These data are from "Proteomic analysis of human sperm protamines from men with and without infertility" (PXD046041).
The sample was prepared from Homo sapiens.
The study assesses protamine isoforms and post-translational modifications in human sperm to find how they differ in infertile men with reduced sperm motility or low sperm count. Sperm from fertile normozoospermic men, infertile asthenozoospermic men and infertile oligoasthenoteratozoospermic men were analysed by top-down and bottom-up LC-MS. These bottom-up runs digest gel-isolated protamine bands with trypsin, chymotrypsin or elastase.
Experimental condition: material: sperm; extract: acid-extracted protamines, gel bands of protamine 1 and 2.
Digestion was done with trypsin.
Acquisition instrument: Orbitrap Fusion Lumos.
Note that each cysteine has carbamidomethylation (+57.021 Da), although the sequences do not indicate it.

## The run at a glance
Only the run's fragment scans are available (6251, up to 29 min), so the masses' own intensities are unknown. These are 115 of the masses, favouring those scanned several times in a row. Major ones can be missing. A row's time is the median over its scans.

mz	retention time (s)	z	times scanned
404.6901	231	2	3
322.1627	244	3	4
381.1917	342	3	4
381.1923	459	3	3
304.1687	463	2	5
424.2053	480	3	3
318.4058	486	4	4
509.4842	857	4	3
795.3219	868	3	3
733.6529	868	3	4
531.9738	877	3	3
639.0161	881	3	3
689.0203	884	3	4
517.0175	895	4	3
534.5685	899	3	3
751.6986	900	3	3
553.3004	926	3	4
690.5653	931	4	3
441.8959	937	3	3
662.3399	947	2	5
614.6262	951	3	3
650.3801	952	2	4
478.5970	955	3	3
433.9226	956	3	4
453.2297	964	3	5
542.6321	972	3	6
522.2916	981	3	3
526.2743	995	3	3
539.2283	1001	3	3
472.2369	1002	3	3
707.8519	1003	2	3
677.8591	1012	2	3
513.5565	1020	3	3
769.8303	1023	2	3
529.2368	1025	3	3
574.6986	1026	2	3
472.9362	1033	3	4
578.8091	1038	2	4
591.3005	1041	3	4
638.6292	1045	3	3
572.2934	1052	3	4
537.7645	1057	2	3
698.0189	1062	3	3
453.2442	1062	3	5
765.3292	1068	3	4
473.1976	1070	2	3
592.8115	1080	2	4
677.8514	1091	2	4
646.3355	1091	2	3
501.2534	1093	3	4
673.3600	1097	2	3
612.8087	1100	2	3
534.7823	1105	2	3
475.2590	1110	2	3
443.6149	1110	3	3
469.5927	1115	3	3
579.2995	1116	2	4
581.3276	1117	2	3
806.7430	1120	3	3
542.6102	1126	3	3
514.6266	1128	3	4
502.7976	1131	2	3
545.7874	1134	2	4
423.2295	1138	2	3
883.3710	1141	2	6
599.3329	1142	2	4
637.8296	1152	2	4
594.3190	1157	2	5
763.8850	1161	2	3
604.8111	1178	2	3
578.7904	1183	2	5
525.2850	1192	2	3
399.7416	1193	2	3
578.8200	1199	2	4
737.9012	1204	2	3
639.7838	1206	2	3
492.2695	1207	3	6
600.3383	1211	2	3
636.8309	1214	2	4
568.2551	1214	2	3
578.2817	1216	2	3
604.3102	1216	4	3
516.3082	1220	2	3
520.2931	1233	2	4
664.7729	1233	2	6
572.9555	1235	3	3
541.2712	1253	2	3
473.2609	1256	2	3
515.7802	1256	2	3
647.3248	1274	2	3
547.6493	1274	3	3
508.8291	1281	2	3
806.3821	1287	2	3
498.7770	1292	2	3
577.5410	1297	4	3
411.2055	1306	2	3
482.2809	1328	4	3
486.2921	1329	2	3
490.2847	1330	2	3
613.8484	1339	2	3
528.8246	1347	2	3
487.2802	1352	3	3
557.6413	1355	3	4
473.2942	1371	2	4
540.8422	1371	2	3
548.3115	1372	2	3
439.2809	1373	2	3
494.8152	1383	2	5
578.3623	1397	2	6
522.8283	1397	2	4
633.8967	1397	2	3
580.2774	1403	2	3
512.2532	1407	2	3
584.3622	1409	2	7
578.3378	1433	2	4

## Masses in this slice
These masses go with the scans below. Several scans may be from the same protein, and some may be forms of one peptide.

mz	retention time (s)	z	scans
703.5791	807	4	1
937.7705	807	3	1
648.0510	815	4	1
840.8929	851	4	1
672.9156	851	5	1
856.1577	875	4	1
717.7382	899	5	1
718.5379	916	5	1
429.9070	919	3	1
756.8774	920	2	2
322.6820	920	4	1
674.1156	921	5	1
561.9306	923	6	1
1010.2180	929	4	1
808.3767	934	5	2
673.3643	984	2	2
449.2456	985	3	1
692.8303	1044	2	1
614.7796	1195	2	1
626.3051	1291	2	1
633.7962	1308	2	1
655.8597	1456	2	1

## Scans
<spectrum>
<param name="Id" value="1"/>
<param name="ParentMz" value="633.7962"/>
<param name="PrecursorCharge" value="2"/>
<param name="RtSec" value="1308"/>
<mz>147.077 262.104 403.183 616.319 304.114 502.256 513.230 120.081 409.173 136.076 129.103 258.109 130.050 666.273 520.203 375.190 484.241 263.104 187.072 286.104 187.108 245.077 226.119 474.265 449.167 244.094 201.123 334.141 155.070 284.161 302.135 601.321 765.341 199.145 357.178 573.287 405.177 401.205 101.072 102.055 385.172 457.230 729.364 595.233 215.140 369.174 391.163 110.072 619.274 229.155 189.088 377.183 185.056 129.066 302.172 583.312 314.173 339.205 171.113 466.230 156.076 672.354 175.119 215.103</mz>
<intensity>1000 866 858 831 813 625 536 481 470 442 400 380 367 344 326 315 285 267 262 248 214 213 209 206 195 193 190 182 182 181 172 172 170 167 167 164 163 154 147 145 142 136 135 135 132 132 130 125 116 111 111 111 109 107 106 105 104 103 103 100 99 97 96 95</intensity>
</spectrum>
Interpretation: TSDVVVAGEFDQ
How sure: very strong, 99%
Interpreted peaks: 147.077: y_1, 262.104: y_2, 403.183: b_4, 304.114: b_3, 502.256: b_5, 120.081: imm F, 409.173: y_3, 258.109: int AGE, 130.050: y_1-NH3, 666.273: y_6, 520.203: y_4-H2O, 375.190: a_4, 484.241: b_5-H2O, 263.104: int FD, 187.072: int GE, 286.104: b_3-H2O, 187.108: int DV-CO, 245.077: y_2-NH3, 449.167: int GEFD, 244.094: y_2-H2O, 334.141: int GEF, 302.135: int SDV, 601.321: b_6, 765.341: y_7, 199.145: int VV, 357.178: int VAGE, 405.177: int AGEF, 401.205: int SDVV, 101.072: imm Q, 102.055: imm E, 385.172: b_4-H2O, 595.233: y_5, 391.163: y_3-H2O, 189.088: b_2, 129.066: y_1-H2O, 583.312: b_6-H2O, 314.173: int DVV, 171.113: int VA, 672.354: b_7, 215.103: int DV

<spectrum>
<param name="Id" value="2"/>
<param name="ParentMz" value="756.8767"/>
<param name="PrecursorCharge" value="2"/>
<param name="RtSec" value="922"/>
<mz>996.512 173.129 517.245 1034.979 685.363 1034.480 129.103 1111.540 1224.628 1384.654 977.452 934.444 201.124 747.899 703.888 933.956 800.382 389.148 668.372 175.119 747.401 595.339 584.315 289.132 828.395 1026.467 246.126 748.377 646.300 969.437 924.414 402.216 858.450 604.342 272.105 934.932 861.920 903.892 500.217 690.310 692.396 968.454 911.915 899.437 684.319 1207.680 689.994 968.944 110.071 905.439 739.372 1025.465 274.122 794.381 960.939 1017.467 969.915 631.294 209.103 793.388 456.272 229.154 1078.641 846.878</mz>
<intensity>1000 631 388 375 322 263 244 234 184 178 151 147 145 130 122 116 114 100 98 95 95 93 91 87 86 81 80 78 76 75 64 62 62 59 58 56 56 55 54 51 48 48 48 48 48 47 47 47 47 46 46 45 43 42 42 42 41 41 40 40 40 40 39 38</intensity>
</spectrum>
Interpretation: KCLDPVDTPNPTR
How sure: very strong, 99%
Interpreted peaks: 996.512: y_9, 517.245: b_4, 685.363: y_6, 1111.540: y_10, 1224.628: y_11, 1384.654: y_12, 389.148: int CLD, 175.119: y_1, 584.315: y_5, 289.132: b_2, 828.395: b_7, 246.126: int CL-CO, 402.216: b_3, 272.105: b_2-NH3, 500.217: b_4-NH3, 684.319: y_12-NH3²⁺, 274.122: int CL

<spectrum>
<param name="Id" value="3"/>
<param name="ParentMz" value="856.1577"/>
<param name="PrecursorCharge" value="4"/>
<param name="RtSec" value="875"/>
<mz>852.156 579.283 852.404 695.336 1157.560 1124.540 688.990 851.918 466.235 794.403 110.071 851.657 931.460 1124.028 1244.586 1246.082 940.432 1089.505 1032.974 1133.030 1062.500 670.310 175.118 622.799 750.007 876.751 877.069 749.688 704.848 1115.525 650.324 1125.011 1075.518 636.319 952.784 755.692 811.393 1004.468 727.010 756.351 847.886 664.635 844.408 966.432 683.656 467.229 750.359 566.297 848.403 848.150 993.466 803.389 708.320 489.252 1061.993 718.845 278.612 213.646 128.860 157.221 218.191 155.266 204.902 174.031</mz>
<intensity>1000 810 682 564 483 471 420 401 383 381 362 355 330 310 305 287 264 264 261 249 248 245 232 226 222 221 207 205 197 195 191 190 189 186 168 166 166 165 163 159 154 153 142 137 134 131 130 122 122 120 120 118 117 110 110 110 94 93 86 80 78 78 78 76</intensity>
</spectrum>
Interpretation: RQQLHGQEQGHHGQEEQGLSPEHVEVYER
How sure: very strong, 99%
Interpreted peaks: 579.283: y_9²⁺, 695.336: y_5, 1157.560: y_9, 688.990: b_18³⁺, 466.235: y_7²⁺, 794.403: y_6, 110.071: imm H, 851.657: p-H2O⁴⁺, 931.460: y_7, 1124.028: b_20-H2O²⁺, 1244.586: y_10, 1246.082: b_22²⁺, 940.432: b_16²⁺, 1089.505: b_19²⁺, 1032.974: b_18²⁺, 1133.030: b_20²⁺, 1062.500: y_18²⁺ iso1, 175.118: y_1, 622.799: y_10²⁺, 876.751: b_23³⁺, 650.324: b_11²⁺, 952.784: b_25³⁺, 755.692: b_20³⁺, 811.393: b_14²⁺, 1004.468: b_17²⁺, 467.229: y_3, 566.297: y_4, 993.466: y_17²⁺, 708.320: y_18³⁺, 489.252: b_8²⁺, 1061.993: y_18²⁺, 718.845: b_12²⁺

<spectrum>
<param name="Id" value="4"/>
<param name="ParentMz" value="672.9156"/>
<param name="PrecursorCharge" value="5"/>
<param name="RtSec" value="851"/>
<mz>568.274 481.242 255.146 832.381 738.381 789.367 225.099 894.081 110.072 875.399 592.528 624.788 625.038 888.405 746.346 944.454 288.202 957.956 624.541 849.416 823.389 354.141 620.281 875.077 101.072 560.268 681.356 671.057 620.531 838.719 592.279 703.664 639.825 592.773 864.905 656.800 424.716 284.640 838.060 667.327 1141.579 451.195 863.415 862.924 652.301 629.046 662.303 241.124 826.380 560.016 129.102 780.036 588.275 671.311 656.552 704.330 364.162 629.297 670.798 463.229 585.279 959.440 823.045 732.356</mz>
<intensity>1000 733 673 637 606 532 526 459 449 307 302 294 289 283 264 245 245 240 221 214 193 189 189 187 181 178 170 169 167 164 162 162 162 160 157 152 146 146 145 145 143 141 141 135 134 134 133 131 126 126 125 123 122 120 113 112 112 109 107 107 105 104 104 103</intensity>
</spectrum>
Interpretation: SHEVYRQQLHGQEQGHHGQEEQGLSPEHV
How sure: very strong, 99%
Interpreted peaks: 568.274: y_5, 481.242: y_4, 255.146: y_2, 832.381: b_21³⁺, 738.381: y_7, 789.367: b_20³⁺, 225.099: b_2, 894.081: b_23³⁺, 110.072: imm H, 746.346: b_19³⁺, 957.956: b_16²⁺, 849.416: y_8-NH3, 354.141: b_3, 875.077: b_22³⁺, 101.072: imm Q, 681.356: y_6, 703.664: b_18³⁺, 639.825: b_10²⁺, 424.716: y_8-H2O²⁺, 284.640: y_5²⁺, 1141.579: b_9, 451.195: int SPEH, 241.124: y_4²⁺, 364.162: int PEH, 463.229: y_4-H2O, 732.356: b_12²⁺

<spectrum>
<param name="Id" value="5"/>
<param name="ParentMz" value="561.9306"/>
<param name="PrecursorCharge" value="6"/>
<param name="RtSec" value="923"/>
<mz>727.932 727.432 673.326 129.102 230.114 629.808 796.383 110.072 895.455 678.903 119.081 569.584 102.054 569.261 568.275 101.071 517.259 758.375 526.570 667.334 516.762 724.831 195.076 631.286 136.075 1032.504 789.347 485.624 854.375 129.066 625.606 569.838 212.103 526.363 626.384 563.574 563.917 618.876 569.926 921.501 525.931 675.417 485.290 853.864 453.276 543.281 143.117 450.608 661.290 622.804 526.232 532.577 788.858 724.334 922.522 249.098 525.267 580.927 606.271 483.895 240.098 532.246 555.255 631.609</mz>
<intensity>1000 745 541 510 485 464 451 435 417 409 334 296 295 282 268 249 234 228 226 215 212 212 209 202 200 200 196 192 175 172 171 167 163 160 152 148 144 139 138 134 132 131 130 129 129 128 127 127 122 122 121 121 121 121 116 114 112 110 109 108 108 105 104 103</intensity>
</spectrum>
Interpretation: QQLHGQEQGHHGQEEQGLSPEHVEVYERT
How sure: strong, 90%
Interpreted peaks: 673.326: y_11²⁺, 629.808: y_10²⁺, 796.383: y_6, 110.072: imm H, 895.455: y_7, 102.054: y_1-H2O, 568.275: y_4, 101.071: a_1, 517.259: y_8²⁺ iso1, 758.375: y_13²⁺, 667.334: y_5, 516.762: y_8²⁺, 724.831: b_13-NH3²⁺, 136.075: imm Y, 1032.504: y_8, 789.347: b_14-NH3²⁺, 853.864: b_15-NH3²⁺, 532.577: b_14³⁺ iso1, 788.858: b_14-H2O²⁺, 724.334: b_13-H2O²⁺, 240.098: b_2-NH3, 532.246: b_14³⁺

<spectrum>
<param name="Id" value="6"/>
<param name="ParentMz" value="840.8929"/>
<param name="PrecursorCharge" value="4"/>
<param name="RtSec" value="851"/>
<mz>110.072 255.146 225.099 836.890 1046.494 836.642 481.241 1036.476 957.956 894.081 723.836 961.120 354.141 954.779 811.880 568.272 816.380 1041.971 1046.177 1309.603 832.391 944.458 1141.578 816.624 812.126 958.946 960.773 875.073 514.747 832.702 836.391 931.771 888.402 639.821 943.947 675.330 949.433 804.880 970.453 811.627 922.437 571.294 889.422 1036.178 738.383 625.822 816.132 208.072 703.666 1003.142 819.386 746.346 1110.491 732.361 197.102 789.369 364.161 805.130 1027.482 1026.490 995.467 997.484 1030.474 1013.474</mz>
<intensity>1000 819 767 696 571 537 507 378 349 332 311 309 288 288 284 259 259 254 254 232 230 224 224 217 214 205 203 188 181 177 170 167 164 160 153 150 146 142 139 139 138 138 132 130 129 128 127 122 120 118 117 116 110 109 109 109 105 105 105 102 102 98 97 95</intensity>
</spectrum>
Same neutral mass as scan 4, at another charge and at about the same time. The peaks in common include scan 4's b_20³⁺, b_21³⁺, b_22³⁺, b_23³⁺, y_2, y_4, y_5 and y_7.
Interpretation: SHEVYRQQLHGQEQGHHGQEEQGLSPEHV
How sure: very strong, 99%
Interpreted peaks: 110.072: imm H, 255.146: y_2, 225.099: b_2, 836.890: p-NH3⁴⁺ iso1, 1046.494: b_18-NH3²⁺, 836.642: p-NH3⁴⁺, 481.241: y_4, 957.956: b_16²⁺, 894.081: b_23³⁺, 723.836: y_13²⁺, 354.141: b_3, 811.880: y_15-H2O²⁺, 568.272: y_5, 1041.971: y_19²⁺, 1046.177: y_27³⁺, 1309.603: y_12, 832.391: b_21³⁺, 1141.578: b_9, 960.773: b_25³⁺, 875.073: b_22³⁺, 514.747: b_8²⁺, 836.391: p-H2O⁴⁺, 931.771: b_24³⁺, 639.821: b_10²⁺, 949.433: y_17²⁺, 571.294: b_9²⁺, 889.422: b_15²⁺, 738.383: y_7, 703.666: b_18³⁺, 1003.142: y_26³⁺, 746.346: b_19³⁺, 1110.491: y_20²⁺, 732.361: b_12²⁺, 197.102: a_2, 789.369: b_20³⁺, 364.161: int PEH, 1026.490: b_17²⁺, 995.467: y_9, 1013.474: y_18²⁺

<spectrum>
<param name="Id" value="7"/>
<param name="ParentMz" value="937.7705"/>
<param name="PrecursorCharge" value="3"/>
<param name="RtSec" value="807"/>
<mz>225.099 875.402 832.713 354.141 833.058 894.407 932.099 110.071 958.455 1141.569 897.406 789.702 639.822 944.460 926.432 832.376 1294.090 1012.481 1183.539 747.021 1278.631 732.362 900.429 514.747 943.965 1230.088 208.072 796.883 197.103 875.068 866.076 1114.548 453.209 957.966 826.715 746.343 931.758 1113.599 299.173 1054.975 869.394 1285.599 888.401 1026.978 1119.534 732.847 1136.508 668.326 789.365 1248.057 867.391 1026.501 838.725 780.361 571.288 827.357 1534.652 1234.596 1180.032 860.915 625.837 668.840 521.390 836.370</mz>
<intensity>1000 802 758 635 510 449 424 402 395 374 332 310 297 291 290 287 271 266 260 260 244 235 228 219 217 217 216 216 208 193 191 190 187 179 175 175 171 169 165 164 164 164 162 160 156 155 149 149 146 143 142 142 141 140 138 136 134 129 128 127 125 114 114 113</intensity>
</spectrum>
Relative to scan 4, this peptide measures about 549.25 Da lighter. The peaks in common include scan 4's b_2, b_3, b_9, b_10²⁺, b_12²⁺ and b_16²⁺.
Interpretation: SHEVYRQQLHGQEQGHHGQEEQGL
How sure: very strong, 99%
Interpreted peaks: 225.099: b_2, 354.141: b_3, 932.099: p-NH3³⁺, 110.071: imm H, 1141.569: b_9, 897.406: y_8, 639.822: b_10²⁺, 1294.090: y_22²⁺, 1183.539: b_20²⁺, 1278.631: b_10, 732.362: b_12²⁺, 900.429: b_7, 514.747: b_8²⁺, 796.883: b_13²⁺, 197.103: a_2, 453.209: b_4, 957.966: b_16²⁺, 931.758: p-H2O³⁺, 299.173: y_3-H2O, 1054.975: b_18²⁺, 1285.599: y_22-NH3²⁺, 668.326: b_11²⁺, 1248.057: b_21²⁺, 1026.501: b_17²⁺, 571.288: b_9²⁺, 827.357: y_15-NH3²⁺, 1180.032: y_20²⁺, 860.915: b_14²⁺

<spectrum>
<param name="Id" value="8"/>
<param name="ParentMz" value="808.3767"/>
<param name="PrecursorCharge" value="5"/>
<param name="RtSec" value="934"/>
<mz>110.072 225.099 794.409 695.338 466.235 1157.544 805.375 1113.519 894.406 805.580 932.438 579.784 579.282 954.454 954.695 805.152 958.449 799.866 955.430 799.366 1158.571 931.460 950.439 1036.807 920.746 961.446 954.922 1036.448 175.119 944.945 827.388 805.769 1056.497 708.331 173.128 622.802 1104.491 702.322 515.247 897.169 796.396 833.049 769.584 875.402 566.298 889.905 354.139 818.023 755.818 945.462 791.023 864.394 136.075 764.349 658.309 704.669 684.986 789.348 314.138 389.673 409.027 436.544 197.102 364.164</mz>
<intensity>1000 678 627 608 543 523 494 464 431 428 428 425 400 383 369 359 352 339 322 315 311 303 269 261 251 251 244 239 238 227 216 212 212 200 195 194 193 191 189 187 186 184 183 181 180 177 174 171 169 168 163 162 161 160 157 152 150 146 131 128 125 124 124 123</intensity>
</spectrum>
Interpretation: SHEVYRQ[+0.9840]QLHGQEQGHHGQEEQGLSPEHVEVYER
How sure: very weak, 30%
Lower-ranked matches: SHEVYRQQ[+0.9840]LHGQEQGHHGQEEQGLSPEHVEVYER [very weak, 30%]; SHEVYRQQLHGQ[+0.9840]EQGHHGQEEQGLSPEHVEVYER [very weak, 15%]; SHEVYRQQLHGQEQ[+0.9840]GHHGQEEQGLSPEHVEVYER [very weak, 10%]
The peaks do not settle the modification site.
Interpreted peaks for the first candidate: 110.072: imm H, 225.099: b_2, 794.409: y_6, 695.338: y_5, 466.235: y_7²⁺, 1157.544: y_9, 894.406: b_23³⁺, 579.784: y_9²⁺ iso1, 579.282: y_9²⁺, 958.449: b_16²⁺, 931.460: y_7, 175.119: y_1, 827.388: y_14-H2O²⁺, 708.331: y_18³⁺, 622.802: y_10²⁺, 515.247: b_8²⁺, 875.402: b_22³⁺, 566.298: y_4, 889.905: b_15²⁺, 354.139: b_3, 136.075: imm Y, 684.986: b_17³⁺, 314.138: int SPE, 197.102: a_2, 364.164: int PEH

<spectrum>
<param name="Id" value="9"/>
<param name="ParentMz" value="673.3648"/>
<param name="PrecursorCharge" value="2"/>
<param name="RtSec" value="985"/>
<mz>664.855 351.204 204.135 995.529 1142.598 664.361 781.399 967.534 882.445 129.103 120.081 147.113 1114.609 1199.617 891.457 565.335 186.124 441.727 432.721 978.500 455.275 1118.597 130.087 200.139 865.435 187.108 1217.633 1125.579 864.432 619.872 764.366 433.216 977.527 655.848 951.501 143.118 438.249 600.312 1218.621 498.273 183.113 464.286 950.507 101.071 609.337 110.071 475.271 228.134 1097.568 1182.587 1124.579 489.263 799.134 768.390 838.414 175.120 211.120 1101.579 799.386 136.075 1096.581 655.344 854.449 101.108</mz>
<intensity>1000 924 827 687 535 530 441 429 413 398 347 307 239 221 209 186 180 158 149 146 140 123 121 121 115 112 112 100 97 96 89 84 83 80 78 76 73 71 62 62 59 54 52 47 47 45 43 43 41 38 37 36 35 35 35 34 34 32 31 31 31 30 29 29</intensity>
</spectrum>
Interpretation: QVARPGGDTIFGK
How sure: very strong, 99%
Interpreted peaks: 664.855: p-NH3²⁺, 351.204: y_3, 204.135: y_2, 995.529: b_10, 1142.598: b_11, 664.361: p-H2O²⁺, 781.399: b_8, 967.534: a_10, 882.445: b_9, 129.103: y_1-H2O, 120.081: imm F, 147.113: y_1, 1114.609: a_11, 1199.617: b_12, 891.457: y_9, 565.335: y_5, 186.124: y_2-H2O, 441.727: b_9²⁺, 432.721: b_9-H2O²⁺, 978.500: b_10-NH3, 455.275: b_4, 1118.597: y_11, 130.087: y_1-NH3, 200.139: a_2, 187.108: y_2-NH3, 1125.579: b_11-NH3, 864.432: b_9-H2O, 764.366: b_8-NH3, 433.216: b_9-NH3²⁺, 977.527: b_10-H2O, 438.249: b_4-NH3, 600.312: b_12²⁺, 498.273: b_10²⁺, 464.286: y_4, 101.071: a_1, 228.134: b_2, 1182.587: b_12-NH3, 1124.579: b_11-H2O, 489.263: b_10-H2O²⁺, 1101.579: y_11-NH3, 854.449: a_9, 101.108: imm K

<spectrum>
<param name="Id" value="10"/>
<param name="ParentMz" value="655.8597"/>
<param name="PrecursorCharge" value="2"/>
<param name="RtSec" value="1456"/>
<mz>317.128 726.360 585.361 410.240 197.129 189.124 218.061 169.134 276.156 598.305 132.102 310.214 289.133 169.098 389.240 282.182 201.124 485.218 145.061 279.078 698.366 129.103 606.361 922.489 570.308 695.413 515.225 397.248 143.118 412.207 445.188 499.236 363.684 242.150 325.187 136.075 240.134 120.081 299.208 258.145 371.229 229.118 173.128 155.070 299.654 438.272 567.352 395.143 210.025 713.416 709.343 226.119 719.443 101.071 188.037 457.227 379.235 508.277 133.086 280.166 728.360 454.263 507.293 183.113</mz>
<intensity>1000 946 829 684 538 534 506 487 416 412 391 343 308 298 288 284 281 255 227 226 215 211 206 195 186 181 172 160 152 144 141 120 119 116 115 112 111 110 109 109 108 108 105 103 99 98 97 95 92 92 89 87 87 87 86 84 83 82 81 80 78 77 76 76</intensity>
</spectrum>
Interpretation: CGVPAIQPVLSGL
How sure: very strong, 99%
Interpreted peaks: 317.128: b_3, 726.360: b_7, 585.361: y_6, 410.240: int PAIQ, 197.129: int VP, 189.124: y_2, 218.061: b_2, 169.134: int VP-CO, 276.156: y_3, 598.305: b_6, 132.102: y_1, 310.214: int PVL, 289.133: a_3, 169.098: int PA, 389.240: y_4, 282.182: int PAI, 201.124: int LS, 485.218: b_5, 145.061: int SG, 698.366: a_7, 606.361: int PAIQPV, 922.489: b_9, 570.308: a_6, 695.413: y_7-H2O, 397.248: int PVLS, 242.150: int IQ, 325.187: int QPV, 258.145: y_3-H2O, 371.229: y_4-H2O, 173.128: int LS-CO, 438.272: int IQPV, 567.352: y_6-H2O, 713.416: y_7, 226.119: int QP, 101.071: imm Q, 457.227: a_5, 454.263: int PVLSG, 507.293: int PAIQP, 183.113: int LS-H2O

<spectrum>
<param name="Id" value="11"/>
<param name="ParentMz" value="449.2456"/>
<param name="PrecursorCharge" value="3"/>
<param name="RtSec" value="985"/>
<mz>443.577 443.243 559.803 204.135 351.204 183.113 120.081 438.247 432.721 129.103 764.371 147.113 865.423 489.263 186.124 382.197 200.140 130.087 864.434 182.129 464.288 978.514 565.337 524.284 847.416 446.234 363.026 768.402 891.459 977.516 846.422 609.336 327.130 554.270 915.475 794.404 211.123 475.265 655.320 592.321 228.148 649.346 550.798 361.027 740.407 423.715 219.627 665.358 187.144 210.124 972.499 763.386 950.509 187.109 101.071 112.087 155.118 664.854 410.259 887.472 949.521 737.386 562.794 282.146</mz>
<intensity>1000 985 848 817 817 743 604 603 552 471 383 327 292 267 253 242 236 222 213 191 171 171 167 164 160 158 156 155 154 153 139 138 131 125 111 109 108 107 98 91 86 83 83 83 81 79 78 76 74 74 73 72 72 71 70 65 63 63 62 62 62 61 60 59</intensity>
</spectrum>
Same neutral mass as scan 9, in a different charge state and at about the same time. Shared peaks include scan 9's y_1, y_2, y_3, y_4, y_5 and y_9.
Interpretation: QVARPGGDTIFGK
How sure: very strong, 99%
Interpreted peaks: 443.577: p-H2O³⁺ iso1, 443.243: p-H2O³⁺, 559.803: y_11²⁺, 204.135: y_2, 351.204: y_3, 120.081: imm F, 438.247: b_4-NH3, 432.721: b_9-H2O²⁺, 129.103: y_1-H2O, 764.371: b_8-NH3, 147.113: y_1, 865.423: b_9-NH3, 489.263: b_10-H2O²⁺, 186.124: y_2-H2O, 382.197: b_8-H2O²⁺, 200.140: a_2, 130.087: y_1-NH3, 864.434: b_9-H2O, 464.288: y_4, 978.514: b_10-H2O iso1, 565.337: y_5, 524.284: y_10²⁺, 446.234: y_9²⁺, 891.459: y_9, 977.516: b_10-H2O, 327.130: int PGGD, 794.404: y_8, 592.321: b_6-NH3, 228.148: int AR, 649.346: b_7-NH3, 550.798: y_11-H2O²⁺, 219.627: b_4-NH3²⁺, 210.124: b_2-H2O, 763.386: b_8-H2O, 187.109: y_2-NH3, 101.071: a_1, 112.087: imm R-NH3, 737.386: y_7, 562.794: b_11-H2O²⁺, 282.146: b_3-NH3

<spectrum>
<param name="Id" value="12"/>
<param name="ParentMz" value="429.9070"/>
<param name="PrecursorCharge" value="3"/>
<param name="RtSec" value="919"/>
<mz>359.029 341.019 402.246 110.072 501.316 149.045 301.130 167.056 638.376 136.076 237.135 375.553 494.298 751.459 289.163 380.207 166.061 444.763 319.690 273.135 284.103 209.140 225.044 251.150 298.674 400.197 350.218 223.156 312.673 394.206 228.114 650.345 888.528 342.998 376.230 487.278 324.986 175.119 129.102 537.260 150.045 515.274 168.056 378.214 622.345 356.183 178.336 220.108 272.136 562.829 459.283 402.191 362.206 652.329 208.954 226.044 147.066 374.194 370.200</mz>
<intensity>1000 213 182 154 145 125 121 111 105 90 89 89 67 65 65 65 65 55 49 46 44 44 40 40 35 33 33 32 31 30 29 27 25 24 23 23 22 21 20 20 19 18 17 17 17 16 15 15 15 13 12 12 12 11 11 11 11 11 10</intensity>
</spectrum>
Interpretation: YHVHLHVLGGR
How sure: very strong, 99%
Interpreted peaks: 402.246: y_4, 110.072: imm H, 501.316: y_5, 301.130: b_2, 638.376: y_6, 136.076: imm Y, 375.553: y_10³⁺, 494.298: y_9²⁺, 751.459: y_7, 289.163: y_3, 444.763: y_8²⁺, 319.690: y_6²⁺, 273.135: a_2, 400.197: b_3, 350.218: int VHL, 394.206: b_6²⁺, 650.345: b_5, 888.528: y_8, 376.230: y_7²⁺, 487.278: int HVHL, 175.119: y_1, 537.260: b_4, 622.345: a_5, 272.136: y_3-NH3, 562.829: y_10²⁺, 374.194: int HVH

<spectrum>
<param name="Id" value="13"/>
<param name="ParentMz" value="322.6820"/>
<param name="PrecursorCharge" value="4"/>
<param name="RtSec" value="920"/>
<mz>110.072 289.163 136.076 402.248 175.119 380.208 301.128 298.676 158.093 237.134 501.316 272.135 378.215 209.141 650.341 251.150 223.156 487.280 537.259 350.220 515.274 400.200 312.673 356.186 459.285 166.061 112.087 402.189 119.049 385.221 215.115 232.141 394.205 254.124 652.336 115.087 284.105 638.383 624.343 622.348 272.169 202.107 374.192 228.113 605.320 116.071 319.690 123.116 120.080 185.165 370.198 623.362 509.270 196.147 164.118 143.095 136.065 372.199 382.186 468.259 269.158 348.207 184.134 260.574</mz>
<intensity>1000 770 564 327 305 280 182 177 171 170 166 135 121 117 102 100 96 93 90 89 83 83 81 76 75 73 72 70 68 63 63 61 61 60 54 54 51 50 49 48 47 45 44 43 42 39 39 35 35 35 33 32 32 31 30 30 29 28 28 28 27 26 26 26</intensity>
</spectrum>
Same neutral mass as scan 12, at another charge and at about the same time. Shared peaks include scan 12's b_5, b_6²⁺, y_1, y_3, y_4, y_5, y_6 and y_6²⁺.
Interpretation: YHVHLHVLGGR
How sure: very strong, 99%
Interpreted peaks: 110.072: imm H, 289.163: y_3, 136.076: imm Y, 402.248: y_4, 175.119: y_1, 301.128: b_2, 158.093: y_1-NH3, 237.134: int HV, 501.316: y_5, 272.135: y_3-NH3, 209.141: int HV-CO, 650.341: b_5, 251.150: int HL, 223.156: int HL-CO, 487.280: int HVHL, 537.259: b_4, 350.220: int VHL, 400.200: b_3, 112.087: imm R-NH3, 385.221: y_4-NH3, 215.115: y_2-NH3, 232.141: y_2, 394.205: b_6²⁺, 638.383: y_6, 622.348: a_5, 374.192: int HVH, 319.690: y_6²⁺, 372.199: a_3, 382.186: b_3-H2O

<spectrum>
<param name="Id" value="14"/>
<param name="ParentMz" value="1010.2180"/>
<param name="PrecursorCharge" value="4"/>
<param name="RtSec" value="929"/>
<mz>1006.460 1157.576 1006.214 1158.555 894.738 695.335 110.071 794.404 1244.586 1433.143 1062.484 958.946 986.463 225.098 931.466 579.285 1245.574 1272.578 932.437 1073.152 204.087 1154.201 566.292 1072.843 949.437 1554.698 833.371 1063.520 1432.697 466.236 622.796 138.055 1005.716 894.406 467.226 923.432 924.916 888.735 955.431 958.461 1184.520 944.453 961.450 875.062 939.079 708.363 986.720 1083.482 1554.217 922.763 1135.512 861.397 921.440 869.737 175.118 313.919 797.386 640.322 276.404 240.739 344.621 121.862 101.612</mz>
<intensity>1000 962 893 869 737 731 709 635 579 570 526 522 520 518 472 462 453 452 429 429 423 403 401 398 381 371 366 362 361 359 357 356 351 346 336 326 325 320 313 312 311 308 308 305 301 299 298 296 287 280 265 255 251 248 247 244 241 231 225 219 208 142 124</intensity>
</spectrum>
Interpretation: SHEVYRQQ[+0.9840]LHGQEQGHHGQEEQGLSPEHVEVYER
How sure: very weak, 35%
Lower-ranked matches: SHEVYRQ[+0.9840]QLHGQEQGHHGQEEQGLSPEHVEVYER [very weak, 35%]; SHEVYRQQLHGQ[+0.9840]EQGHHGQEEQGLSPEHVEVYER [very weak, 10%]
The peaks do not settle the modification site.
Interpreted peaks for the first candidate: 1157.576: y_9, 894.738: b_23³⁺ iso1, 695.335: y_5, 110.071: imm H, 794.404: y_6, 1244.586: y_10, 225.098: b_2, 931.466: y_7, 579.285: y_9²⁺, 1245.574: b_32³⁺, 566.292: y_4, 949.437: b_16-H2O²⁺, 466.236: y_7²⁺, 622.796: y_10²⁺, 1005.716: p-H2O⁴⁺, 894.406: b_23³⁺, 467.226: y_3, 958.461: b_16²⁺, 1554.217: b_27²⁺, 861.397: b_14²⁺, 175.118: y_1, 797.386: b_13²⁺, 640.322: b_10²⁺

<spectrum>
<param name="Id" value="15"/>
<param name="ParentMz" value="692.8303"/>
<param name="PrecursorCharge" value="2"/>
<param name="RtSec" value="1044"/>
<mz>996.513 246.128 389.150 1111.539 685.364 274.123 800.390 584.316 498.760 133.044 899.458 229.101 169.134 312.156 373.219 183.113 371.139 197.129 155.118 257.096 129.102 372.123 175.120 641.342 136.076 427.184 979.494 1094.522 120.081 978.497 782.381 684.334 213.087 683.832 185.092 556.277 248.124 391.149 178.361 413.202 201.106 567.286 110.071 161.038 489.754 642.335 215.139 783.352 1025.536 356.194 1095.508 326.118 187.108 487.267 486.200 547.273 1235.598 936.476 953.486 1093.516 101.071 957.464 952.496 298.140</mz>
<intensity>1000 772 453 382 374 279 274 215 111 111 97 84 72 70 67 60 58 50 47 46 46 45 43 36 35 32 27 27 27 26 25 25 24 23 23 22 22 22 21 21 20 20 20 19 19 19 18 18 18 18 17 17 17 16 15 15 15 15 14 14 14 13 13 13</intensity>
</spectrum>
Compared with scan 2, the neutral mass is about 128.09 Da lighter. Shared peaks include that scan's y_1, y_5, y_6, y_9 and y_10. Shifted by that mass: that scan's b_3 to 274.123 (b_2 here), b_4 to 389.150 (b_3 here).
Interpretation: CLDPVDTPNPTR
How sure: very strong, 99%
Interpreted peaks: 996.513: y_9, 246.128: a_2, 389.150: b_3, 1111.539: y_10, 685.364: y_6, 274.123: b_2, 800.390: y_7, 584.316: y_5, 498.760: y_9²⁺, 133.044: a_1, 899.458: y_8, 169.134: int PV-CO, 312.156: int DPV, 373.219: y_3, 371.139: b_3-H2O, 197.129: int PV, 175.120: y_1, 427.184: int DPVD, 979.494: y_9-NH3, 1094.522: y_10-NH3, 978.497: y_9-H2O, 782.381: y_7-H2O, 684.334: p-H2O²⁺ iso1, 213.087: int DP, 683.832: p-H2O²⁺, 185.092: int DP-CO, 556.277: y_10²⁺, 413.202: int PVDT, 567.286: y_5-NH3, 489.754: y_9-H2O²⁺, 356.194: y_3-NH3, 487.267: y_4, 486.200: b_4, 547.273: y_10-H2O²⁺

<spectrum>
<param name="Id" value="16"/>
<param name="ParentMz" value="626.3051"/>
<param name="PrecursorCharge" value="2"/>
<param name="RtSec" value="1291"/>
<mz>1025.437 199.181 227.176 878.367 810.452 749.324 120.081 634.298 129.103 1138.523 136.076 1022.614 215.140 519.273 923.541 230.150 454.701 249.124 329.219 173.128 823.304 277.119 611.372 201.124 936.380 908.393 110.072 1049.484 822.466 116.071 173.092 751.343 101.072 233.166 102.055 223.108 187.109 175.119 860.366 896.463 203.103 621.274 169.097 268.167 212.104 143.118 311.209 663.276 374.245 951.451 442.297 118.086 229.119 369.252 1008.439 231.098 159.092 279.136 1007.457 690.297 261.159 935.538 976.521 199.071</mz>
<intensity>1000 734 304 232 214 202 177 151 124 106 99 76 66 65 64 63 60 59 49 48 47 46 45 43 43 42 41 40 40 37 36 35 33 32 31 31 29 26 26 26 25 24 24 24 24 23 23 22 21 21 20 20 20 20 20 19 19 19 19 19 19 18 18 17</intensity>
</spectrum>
Interpretation: IIFEDDRCLA
How sure: very strong, 99%
Interpreted peaks: 1025.437: y_8, 199.181: a_2, 227.176: b_2, 878.367: y_7, 749.324: y_6, 120.081: imm F, 634.298: y_5, 1138.523: y_9, 519.273: y_4, 249.124: int FE-CO, 277.119: int FE, 1049.484: b_8, 233.166: int IF-CO, 102.055: imm E, 860.366: y_7-H2O, 374.245: b_3, 261.159: int IF

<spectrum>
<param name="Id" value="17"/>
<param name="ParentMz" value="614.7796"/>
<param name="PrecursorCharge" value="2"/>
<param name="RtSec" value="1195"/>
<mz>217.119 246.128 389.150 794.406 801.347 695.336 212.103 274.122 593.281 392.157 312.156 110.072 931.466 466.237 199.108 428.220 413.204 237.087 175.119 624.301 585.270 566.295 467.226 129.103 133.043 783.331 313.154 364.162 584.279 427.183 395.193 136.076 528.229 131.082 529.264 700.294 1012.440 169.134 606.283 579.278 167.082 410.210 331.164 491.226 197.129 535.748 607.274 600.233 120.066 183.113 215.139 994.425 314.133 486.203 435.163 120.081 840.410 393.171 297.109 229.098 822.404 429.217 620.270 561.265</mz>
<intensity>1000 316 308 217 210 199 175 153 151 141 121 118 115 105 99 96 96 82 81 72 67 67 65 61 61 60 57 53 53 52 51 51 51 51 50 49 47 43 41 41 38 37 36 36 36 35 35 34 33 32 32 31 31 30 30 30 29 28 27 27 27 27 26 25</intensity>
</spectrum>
Relative to scan 15, this peptide measures about 156.10 Da lighter. Shared peaks include scan 15's b_2, b_3 and b_4. Moved by the same mass: scan 15's y_3 to 217.119 (y_2 here), y_4 to 331.164 (y_3 here), y_5 to 428.220 (y_4 here), y_6 to 529.264 (y_5 here), y_9 to 840.410 (y_8 here).
Interpretation: CLDPVDTPNPT
How sure: very strong, 99%
Interpreted peaks: 217.119: y_2, 246.128: a_2, 389.150: b_3, 801.347: b_7, 212.103: int PN, 274.122: b_2, 312.156: int DPV, 199.108: y_2-H2O, 428.220: y_4, 413.204: int PVDT, 624.301: int PVDTPN, 585.270: b_5, 133.043: a_1, 783.331: b_7-H2O, 313.154: y_3-H2O, 427.183: int DPVD, 529.264: y_5, 700.294: b_6, 1012.440: b_9, 169.134: int PV-CO, 410.210: y_4-H2O, 331.164: y_3, 197.129: int PV, 120.066: y_1, 994.425: b_9-H2O, 314.133: y_3-NH3, 486.203: b_4, 840.410: y_8, 822.404: y_8-H2O

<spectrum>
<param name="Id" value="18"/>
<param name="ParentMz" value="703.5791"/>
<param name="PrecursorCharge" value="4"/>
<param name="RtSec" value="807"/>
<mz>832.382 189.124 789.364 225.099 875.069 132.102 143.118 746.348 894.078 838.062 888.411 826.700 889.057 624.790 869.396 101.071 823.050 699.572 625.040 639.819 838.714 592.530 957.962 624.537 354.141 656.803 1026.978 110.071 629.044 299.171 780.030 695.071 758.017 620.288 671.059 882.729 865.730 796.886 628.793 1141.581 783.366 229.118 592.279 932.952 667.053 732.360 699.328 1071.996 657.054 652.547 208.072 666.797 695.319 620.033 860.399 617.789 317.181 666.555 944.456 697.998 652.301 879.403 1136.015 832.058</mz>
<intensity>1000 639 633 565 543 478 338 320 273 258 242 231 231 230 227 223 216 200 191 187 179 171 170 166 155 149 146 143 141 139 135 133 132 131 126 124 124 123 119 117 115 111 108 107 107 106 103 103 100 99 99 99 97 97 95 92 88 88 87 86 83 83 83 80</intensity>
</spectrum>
The same neutral mass as scan 7, at another charge and at about the same time. Shared peaks include that scan's b_2, b_3, b_9, b_10²⁺, b_12²⁺, b_13²⁺ and b_16²⁺.
Interpretation: SHEVYRQQLHGQEQGHHGQEEQGL
How sure: very strong, 99%
Interpreted peaks: 832.382: b_21³⁺, 189.124: y_2, 789.364: b_20³⁺, 225.099: b_2, 875.069: b_22³⁺, 132.102: y_1, 746.348: b_19³⁺, 894.078: b_23³⁺, 101.071: imm Q, 639.819: b_10²⁺, 957.962: b_16²⁺, 354.141: b_3, 110.071: imm H, 299.171: y_3-H2O, 796.886: b_13²⁺, 1141.581: b_9, 229.118: int EV, 732.360: b_12²⁺, 699.328: p-NH3⁴⁺, 317.181: y_3, 879.403: y_8-H2O

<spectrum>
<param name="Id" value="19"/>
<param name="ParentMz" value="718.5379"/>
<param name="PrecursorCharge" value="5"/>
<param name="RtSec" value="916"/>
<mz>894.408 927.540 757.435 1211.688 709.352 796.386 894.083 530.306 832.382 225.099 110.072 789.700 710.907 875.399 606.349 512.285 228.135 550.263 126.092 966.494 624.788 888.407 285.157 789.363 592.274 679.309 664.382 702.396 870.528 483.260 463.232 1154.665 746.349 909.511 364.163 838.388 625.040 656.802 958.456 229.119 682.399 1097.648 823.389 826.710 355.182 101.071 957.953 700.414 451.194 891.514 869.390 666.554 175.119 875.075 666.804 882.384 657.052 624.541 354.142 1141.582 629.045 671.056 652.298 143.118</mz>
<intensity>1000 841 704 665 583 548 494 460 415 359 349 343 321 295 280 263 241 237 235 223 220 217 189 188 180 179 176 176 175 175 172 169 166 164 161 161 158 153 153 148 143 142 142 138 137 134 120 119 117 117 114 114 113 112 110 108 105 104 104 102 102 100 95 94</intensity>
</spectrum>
Against scan 6, this peptide measures about 228.11 Da heavier. Shared peaks include scan 6's b_3, b_9, b_16²⁺, b_19³⁺, b_20³⁺, b_21³⁺, b_22³⁺ and b_23³⁺. Shifted by that mass: that scan's y_2 to 483.260 (y_4 here), y_4 to 709.352 (y_6 here), y_5 to 796.386 (y_7 here), y_7 to 966.494 (y_9 here).
Interpretation: SHEVYRQQLHGQEQGHHGQEEQGLSPEHVEV
How sure: strong, 90%
Interpreted peaks: 709.352: y_6, 796.386: y_7, 894.083: b_23³⁺, 832.382: b_21³⁺, 225.099: b_2, 110.072: imm H, 789.700: b_20³⁺ iso1, 966.494: y_9, 789.363: b_20³⁺, 592.274: int PEHVE, 483.260: y_4, 463.232: int PEHV, 746.349: b_19³⁺, 364.163: int PEH, 958.456: b_16²⁺ iso1, 229.119: y_2-H2O, 355.182: y_6²⁺, 101.071: imm Q, 957.953: b_16²⁺, 451.194: int SPEH, 875.075: b_22³⁺, 354.142: b_3, 1141.582: b_9

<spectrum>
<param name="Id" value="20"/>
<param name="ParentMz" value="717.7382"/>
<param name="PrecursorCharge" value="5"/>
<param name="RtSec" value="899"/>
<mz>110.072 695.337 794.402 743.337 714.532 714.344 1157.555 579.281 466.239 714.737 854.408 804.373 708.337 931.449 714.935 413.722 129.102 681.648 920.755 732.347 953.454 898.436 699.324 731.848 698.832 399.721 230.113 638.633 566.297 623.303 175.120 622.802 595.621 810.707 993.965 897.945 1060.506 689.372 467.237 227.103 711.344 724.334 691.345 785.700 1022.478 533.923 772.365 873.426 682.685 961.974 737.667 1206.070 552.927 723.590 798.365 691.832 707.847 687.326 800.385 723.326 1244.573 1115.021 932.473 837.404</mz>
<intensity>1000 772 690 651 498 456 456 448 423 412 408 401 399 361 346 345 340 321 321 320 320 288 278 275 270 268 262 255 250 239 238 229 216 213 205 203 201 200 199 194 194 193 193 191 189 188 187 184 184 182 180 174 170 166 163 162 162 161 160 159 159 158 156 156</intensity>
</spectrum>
Compared with scan 3, the neutral mass is about 163.05 Da heavier. Shared peaks include that scan's y_6, y_7, y_7²⁺, y_9, y_9²⁺, y_10, y_10²⁺ and y_18³⁺. Moved by the same mass, divided by the ion's charge: scan 3's b_11²⁺ to 731.848 (b_12²⁺ here), b_12²⁺ to 800.385 (b_13²⁺ here), b_18³⁺ to 743.337 (b_19³⁺ here).
Interpretation: YRQQLHGQEQGHHGQEEQGLSPEHVEVYER
How sure: very strong, 99%
Interpreted peaks: 110.072: imm H, 695.337: y_5, 794.402: y_6, 743.337: b_19³⁺, 714.344: p-NH3⁵⁺, 1157.555: y_9, 579.281: y_9²⁺, 466.239: y_7²⁺, 708.337: y_18³⁺, 931.449: y_7, 413.722: b_6²⁺, 681.648: b_17³⁺, 732.347: b_12²⁺ iso1, 731.848: b_12²⁺, 638.633: b_16³⁺, 566.297: y_4, 623.303: y_10²⁺ iso1, 175.120: y_1, 622.802: y_10²⁺, 595.621: b_15³⁺, 1060.506: y_8, 689.372: b_5, 227.103: int PE, 724.334: b_18³⁺, 691.345: int PEHVEV, 533.923: b_13³⁺, 1206.070: b_21-NH3²⁺, 552.927: b_14³⁺, 707.847: y_12²⁺, 800.385: b_13²⁺, 723.326: b_12-NH3²⁺, 1244.573: y_10

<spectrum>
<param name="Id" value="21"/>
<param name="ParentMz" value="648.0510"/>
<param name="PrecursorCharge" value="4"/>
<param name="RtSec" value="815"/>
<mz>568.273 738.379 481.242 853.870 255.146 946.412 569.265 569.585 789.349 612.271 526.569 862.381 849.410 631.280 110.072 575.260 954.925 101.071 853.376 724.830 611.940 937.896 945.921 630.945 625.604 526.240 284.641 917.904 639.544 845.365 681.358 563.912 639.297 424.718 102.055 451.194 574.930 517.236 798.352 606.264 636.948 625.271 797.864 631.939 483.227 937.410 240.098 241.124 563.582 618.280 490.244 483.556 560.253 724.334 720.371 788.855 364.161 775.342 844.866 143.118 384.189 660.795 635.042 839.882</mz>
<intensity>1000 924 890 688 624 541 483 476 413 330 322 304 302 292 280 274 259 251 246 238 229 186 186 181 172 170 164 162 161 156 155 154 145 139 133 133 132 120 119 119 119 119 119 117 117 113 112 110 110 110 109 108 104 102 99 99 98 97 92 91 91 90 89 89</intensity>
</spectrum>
Compared with scan 4, this peptide measures about 771.37 Da lighter. The peaks in common include scan 4's y_2, y_4, y_4²⁺, y_5, y_5²⁺, y_6 and y_7. Shifted by that mass, divided by the ion's charge: that scan's b_21³⁺ to 575.260 (b_15³⁺ here), b_23³⁺ to 636.948 (b_17³⁺ here).
Interpretation: QQLHGQEQGHHGQEEQGLSPEHV
How sure: strong, 90%
Interpreted peaks: 568.273: y_5, 738.379: y_7, 481.242: y_4, 853.870: b_15-NH3²⁺, 255.146: y_2, 946.412: b_17-NH3²⁺, 789.349: b_14-NH3²⁺, 862.381: b_15²⁺, 849.410: y_8-NH3, 110.072: imm H, 575.260: b_15³⁺, 954.925: b_17²⁺, 101.071: a_1, 853.376: b_15-H2O²⁺, 724.830: b_13-NH3²⁺, 945.921: b_17-H2O²⁺, 284.641: y_5²⁺, 917.904: b_16-NH3²⁺, 681.358: y_6, 424.718: y_8-H2O²⁺, 102.055: imm E, 451.194: int SPEH, 636.948: b_17³⁺, 797.864: b_14²⁺, 240.098: b_2-NH3, 241.124: y_4²⁺, 618.280: y_11-NH3²⁺, 490.244: b_4-NH3, 724.334: b_13-H2O²⁺, 720.371: y_7-H2O, 788.855: b_14-H2O²⁺, 364.161: int PEH, 384.189: y_3, 660.795: b_12-NH3²⁺

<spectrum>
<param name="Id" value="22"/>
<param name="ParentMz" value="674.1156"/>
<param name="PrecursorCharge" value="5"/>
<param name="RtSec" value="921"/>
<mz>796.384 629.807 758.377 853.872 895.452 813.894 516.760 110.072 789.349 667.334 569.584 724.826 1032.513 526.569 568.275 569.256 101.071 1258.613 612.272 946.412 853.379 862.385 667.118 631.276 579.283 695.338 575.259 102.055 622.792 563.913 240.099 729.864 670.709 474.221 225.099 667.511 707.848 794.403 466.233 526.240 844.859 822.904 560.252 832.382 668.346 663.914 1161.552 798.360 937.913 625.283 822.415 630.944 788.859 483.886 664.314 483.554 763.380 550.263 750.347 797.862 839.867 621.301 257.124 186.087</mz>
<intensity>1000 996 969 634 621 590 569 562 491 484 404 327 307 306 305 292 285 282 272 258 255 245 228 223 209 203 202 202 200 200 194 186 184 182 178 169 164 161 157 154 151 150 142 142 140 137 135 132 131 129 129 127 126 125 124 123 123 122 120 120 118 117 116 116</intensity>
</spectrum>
The same neutral mass as scan 5, at another charge and at about the same time. The peaks in common include that scan's y_4, y_5, y_6, y_7, y_8, y_8²⁺, y_10²⁺ and y_13²⁺.
Interpretation: QQLHGQEQGHHGQEEQGLSPEHVEVYERT
How sure: strong, 90%
Interpreted peaks: 796.384: y_6, 629.807: y_10²⁺, 758.377: y_13²⁺, 853.872: b_15-NH3²⁺, 895.452: y_7, 813.894: y_14-NH3²⁺, 516.760: y_8²⁺, 110.072: imm H, 789.349: b_14-NH3²⁺, 667.334: y_5, 724.826: b_13-NH3²⁺, 1032.513: y_8, 568.275: y_4, 101.071: a_1, 1258.613: y_10, 946.412: b_17-NH3²⁺, 853.379: b_15-H2O²⁺, 862.385: b_15²⁺, 575.259: b_15³⁺, 102.055: y_1-H2O, 240.099: b_2-NH3, 729.864: y_12²⁺, 670.709: p-NH3⁵⁺, 1161.552: y_9, 798.360: b_14²⁺ iso1, 822.415: y_14²⁺, 788.859: b_14-H2O²⁺, 664.314: y_11-H2O²⁺, 550.263: y_4-H2O, 797.862: b_14²⁺, 621.301: y_10-NH3²⁺, 257.124: b_2, 186.087: int GQ

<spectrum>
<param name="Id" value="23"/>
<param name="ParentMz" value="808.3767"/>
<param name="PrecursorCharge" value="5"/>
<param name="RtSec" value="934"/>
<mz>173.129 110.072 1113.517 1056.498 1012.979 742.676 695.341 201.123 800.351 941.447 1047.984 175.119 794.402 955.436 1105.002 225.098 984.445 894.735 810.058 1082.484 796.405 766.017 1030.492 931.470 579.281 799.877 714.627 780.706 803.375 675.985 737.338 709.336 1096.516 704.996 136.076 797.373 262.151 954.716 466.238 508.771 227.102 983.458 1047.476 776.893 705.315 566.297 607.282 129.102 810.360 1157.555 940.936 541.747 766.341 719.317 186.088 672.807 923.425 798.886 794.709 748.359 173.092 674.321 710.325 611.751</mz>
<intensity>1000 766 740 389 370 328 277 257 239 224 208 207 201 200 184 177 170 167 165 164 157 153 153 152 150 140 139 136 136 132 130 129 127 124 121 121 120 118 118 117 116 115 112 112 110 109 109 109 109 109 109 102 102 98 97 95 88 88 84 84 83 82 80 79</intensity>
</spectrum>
Interpretation: SHEVYRQQ[+0.9840]LHGQEQGHHGQEEQGLSPEHVEVYER
How sure: very weak, 20%
Lower-ranked matches: SHEVYRQQLHGQ[+0.9840]EQGHHGQEEQGLSPEHVEVYER [very weak, 20%]; SHEVYRQ[+0.9840]QLHGQEQGHHGQEEQGLSPEHVEVYER [very weak, 15%]
Interpreted peaks for the first candidate: 110.072: imm H, 695.341: y_5, 175.119: y_1, 794.402: y_6, 225.098: b_2, 931.470: y_7, 579.281: y_9²⁺, 136.076: imm Y, 797.373: b_13²⁺, 466.238: y_7²⁺, 566.297: y_4, 1157.555: y_9

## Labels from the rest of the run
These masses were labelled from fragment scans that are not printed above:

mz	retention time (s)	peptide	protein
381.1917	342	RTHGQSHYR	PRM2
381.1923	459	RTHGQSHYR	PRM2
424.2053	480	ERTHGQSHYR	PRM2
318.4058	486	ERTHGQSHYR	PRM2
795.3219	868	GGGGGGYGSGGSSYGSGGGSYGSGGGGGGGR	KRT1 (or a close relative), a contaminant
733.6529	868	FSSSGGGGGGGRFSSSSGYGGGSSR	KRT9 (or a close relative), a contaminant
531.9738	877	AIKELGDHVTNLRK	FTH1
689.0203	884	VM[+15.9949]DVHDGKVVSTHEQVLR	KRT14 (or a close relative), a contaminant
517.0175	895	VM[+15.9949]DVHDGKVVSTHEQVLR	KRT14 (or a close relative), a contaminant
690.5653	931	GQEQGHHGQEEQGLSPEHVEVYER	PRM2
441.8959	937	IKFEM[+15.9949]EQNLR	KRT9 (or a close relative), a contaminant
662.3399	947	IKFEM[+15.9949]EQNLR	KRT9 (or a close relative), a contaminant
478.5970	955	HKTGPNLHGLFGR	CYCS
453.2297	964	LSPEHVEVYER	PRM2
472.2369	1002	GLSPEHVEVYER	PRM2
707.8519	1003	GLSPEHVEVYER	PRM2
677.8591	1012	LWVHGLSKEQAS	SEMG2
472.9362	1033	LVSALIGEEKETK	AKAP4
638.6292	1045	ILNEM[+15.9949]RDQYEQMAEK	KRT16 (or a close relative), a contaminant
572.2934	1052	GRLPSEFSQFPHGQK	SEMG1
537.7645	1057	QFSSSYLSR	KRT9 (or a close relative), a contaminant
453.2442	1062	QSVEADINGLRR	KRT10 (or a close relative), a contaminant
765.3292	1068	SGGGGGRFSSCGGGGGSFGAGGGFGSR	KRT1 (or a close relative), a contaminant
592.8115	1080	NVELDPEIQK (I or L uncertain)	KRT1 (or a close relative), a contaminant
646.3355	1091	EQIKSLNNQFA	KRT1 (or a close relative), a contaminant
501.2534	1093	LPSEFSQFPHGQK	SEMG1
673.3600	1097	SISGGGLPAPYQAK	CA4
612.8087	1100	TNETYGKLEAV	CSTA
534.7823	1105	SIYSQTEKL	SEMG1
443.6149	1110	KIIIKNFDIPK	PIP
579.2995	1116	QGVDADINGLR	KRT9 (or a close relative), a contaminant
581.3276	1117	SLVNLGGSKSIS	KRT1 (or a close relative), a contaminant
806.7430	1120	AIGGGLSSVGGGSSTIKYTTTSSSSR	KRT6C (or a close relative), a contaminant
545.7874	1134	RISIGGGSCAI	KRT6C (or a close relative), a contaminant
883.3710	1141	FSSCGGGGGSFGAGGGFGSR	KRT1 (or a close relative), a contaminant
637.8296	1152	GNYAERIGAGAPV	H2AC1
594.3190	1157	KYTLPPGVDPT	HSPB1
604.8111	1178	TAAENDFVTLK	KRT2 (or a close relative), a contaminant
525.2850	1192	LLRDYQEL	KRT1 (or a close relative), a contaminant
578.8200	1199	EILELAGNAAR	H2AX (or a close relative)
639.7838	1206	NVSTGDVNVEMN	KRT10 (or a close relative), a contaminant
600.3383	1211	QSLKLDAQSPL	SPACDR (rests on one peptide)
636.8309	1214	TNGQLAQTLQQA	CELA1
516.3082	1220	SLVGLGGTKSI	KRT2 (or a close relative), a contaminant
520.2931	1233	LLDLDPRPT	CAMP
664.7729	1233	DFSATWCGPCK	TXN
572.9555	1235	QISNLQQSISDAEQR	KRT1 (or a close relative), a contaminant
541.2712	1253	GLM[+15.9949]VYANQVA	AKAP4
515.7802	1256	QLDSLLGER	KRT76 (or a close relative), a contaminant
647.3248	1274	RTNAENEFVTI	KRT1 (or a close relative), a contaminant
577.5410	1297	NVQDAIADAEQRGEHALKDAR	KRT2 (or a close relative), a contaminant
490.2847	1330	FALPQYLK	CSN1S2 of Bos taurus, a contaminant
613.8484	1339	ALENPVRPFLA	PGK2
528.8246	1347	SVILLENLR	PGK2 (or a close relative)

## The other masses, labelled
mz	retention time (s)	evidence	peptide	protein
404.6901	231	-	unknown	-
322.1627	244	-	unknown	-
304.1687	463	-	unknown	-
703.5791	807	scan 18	SHEVYRQQLHGQEQGHHGQEEQGL	PRM2
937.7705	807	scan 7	SHEVYRQQLHGQEQGHHGQEEQGL	PRM2
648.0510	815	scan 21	QQLHGQEQGHHGQEEQGLSPEHV	PRM2
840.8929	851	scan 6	SHEVYRQQLHGQEQGHHGQEEQGLSPEHV	PRM2
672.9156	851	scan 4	SHEVYRQQLHGQEQGHHGQEEQGLSPEHV	PRM2
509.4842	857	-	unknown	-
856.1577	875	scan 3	RQQLHGQEQGHHGQEEQGLSPEHVEVYER	PRM2
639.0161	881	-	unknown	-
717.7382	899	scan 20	YRQQLHGQEQGHHGQEEQGLSPEHVEVYER	PRM2
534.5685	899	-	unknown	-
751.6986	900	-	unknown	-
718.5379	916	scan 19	SHEVYRQQLHGQEQGHHGQEEQGLSPEHVEV	PRM2
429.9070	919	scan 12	YHVHLHVLGGR	HINT1
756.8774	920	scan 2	KCLDPVDTPNPTR	SLPI
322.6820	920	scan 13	YHVHLHVLGGR	HINT1
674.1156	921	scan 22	QQLHGQEQGHHGQEEQGLSPEHVEVYERT	PRM2
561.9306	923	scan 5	QQLHGQEQGHHGQEEQGLSPEHVEVYERT	PRM2
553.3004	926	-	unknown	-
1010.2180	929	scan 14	SHEVYRQQ[+0.9840]LHGQEQGHHGQEEQGLSPEHVEVYER (only a guess)	PRM2, if the peptide is right
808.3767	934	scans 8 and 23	SHEVYRQ[+0.9840]QLHGQEQGHHGQEEQGLSPEHVEVYER (only a guess)	PRM2, if the peptide is right
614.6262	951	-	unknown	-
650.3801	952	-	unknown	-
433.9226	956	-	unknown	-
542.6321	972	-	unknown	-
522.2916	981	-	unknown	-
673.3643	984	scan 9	QVARPGGDTIFGK	HINT1
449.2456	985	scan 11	QVARPGGDTIFGK	HINT1
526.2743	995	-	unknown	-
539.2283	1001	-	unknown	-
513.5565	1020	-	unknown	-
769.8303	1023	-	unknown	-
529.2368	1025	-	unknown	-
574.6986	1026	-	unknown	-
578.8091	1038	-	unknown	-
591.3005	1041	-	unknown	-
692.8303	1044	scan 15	CLDPVDTPNPTR	SLPI
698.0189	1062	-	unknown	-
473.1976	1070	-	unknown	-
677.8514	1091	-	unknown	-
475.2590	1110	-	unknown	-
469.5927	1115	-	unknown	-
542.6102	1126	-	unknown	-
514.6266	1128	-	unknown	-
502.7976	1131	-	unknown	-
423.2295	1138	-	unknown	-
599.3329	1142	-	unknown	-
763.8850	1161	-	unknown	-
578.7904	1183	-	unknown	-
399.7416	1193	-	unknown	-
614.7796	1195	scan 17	CLDPVDTPNPT	SLPI
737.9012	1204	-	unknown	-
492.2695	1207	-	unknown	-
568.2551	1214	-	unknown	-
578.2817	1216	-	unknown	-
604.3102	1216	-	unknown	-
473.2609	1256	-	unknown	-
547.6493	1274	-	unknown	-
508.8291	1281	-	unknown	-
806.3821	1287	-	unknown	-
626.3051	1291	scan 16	IIFEDDRCLA	HINT1
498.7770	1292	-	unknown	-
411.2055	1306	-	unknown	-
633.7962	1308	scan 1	TSDVVVAGEFDQ	Chymotrypsinogen A (P00766) of Bos taurus (or a close relative), a contaminant
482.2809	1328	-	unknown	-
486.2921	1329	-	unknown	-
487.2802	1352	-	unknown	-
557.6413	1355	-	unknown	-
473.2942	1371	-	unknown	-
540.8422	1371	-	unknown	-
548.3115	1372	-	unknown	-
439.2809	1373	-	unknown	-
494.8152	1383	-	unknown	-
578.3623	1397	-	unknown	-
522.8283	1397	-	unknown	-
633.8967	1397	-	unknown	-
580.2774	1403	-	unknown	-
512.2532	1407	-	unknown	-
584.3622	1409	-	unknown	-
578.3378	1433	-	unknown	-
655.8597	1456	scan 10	CGVPAIQPVLSGL	Chymotrypsinogen A (P00766) of Bos taurus, a contaminant

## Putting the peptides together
- Scans 1 and 10: 2 peptides of Chymotrypsinogen A (P00766, Bos taurus), a common contaminant. These scans cover residues 1-13 and 62-73 of its 245 residues. 1 of the peptides could also come from a close relative.
- Scans 2, 15 and 17: 3 peptides of Antileukoproteinase (SLPI, P03973). These scans cover residues 71-83 of its 132 residues.
- Scans 3, 4, 5, 6, 7, 18, 19, 20, 21 and 22: 7 peptides of Protamine-2 (PRM2, P04554). These scans cover residues 13-47 of its 102 residues. Scans 8, 14 and 23 may belong here too.
- Scans 9, 11, 12, 13 and 16: 3 peptides of Adenosine 5'-monophosphoramidase HINT1 (HINT1, P49773). These scans cover residues 9-21, 31-40 and 109-119 of its 126 residues.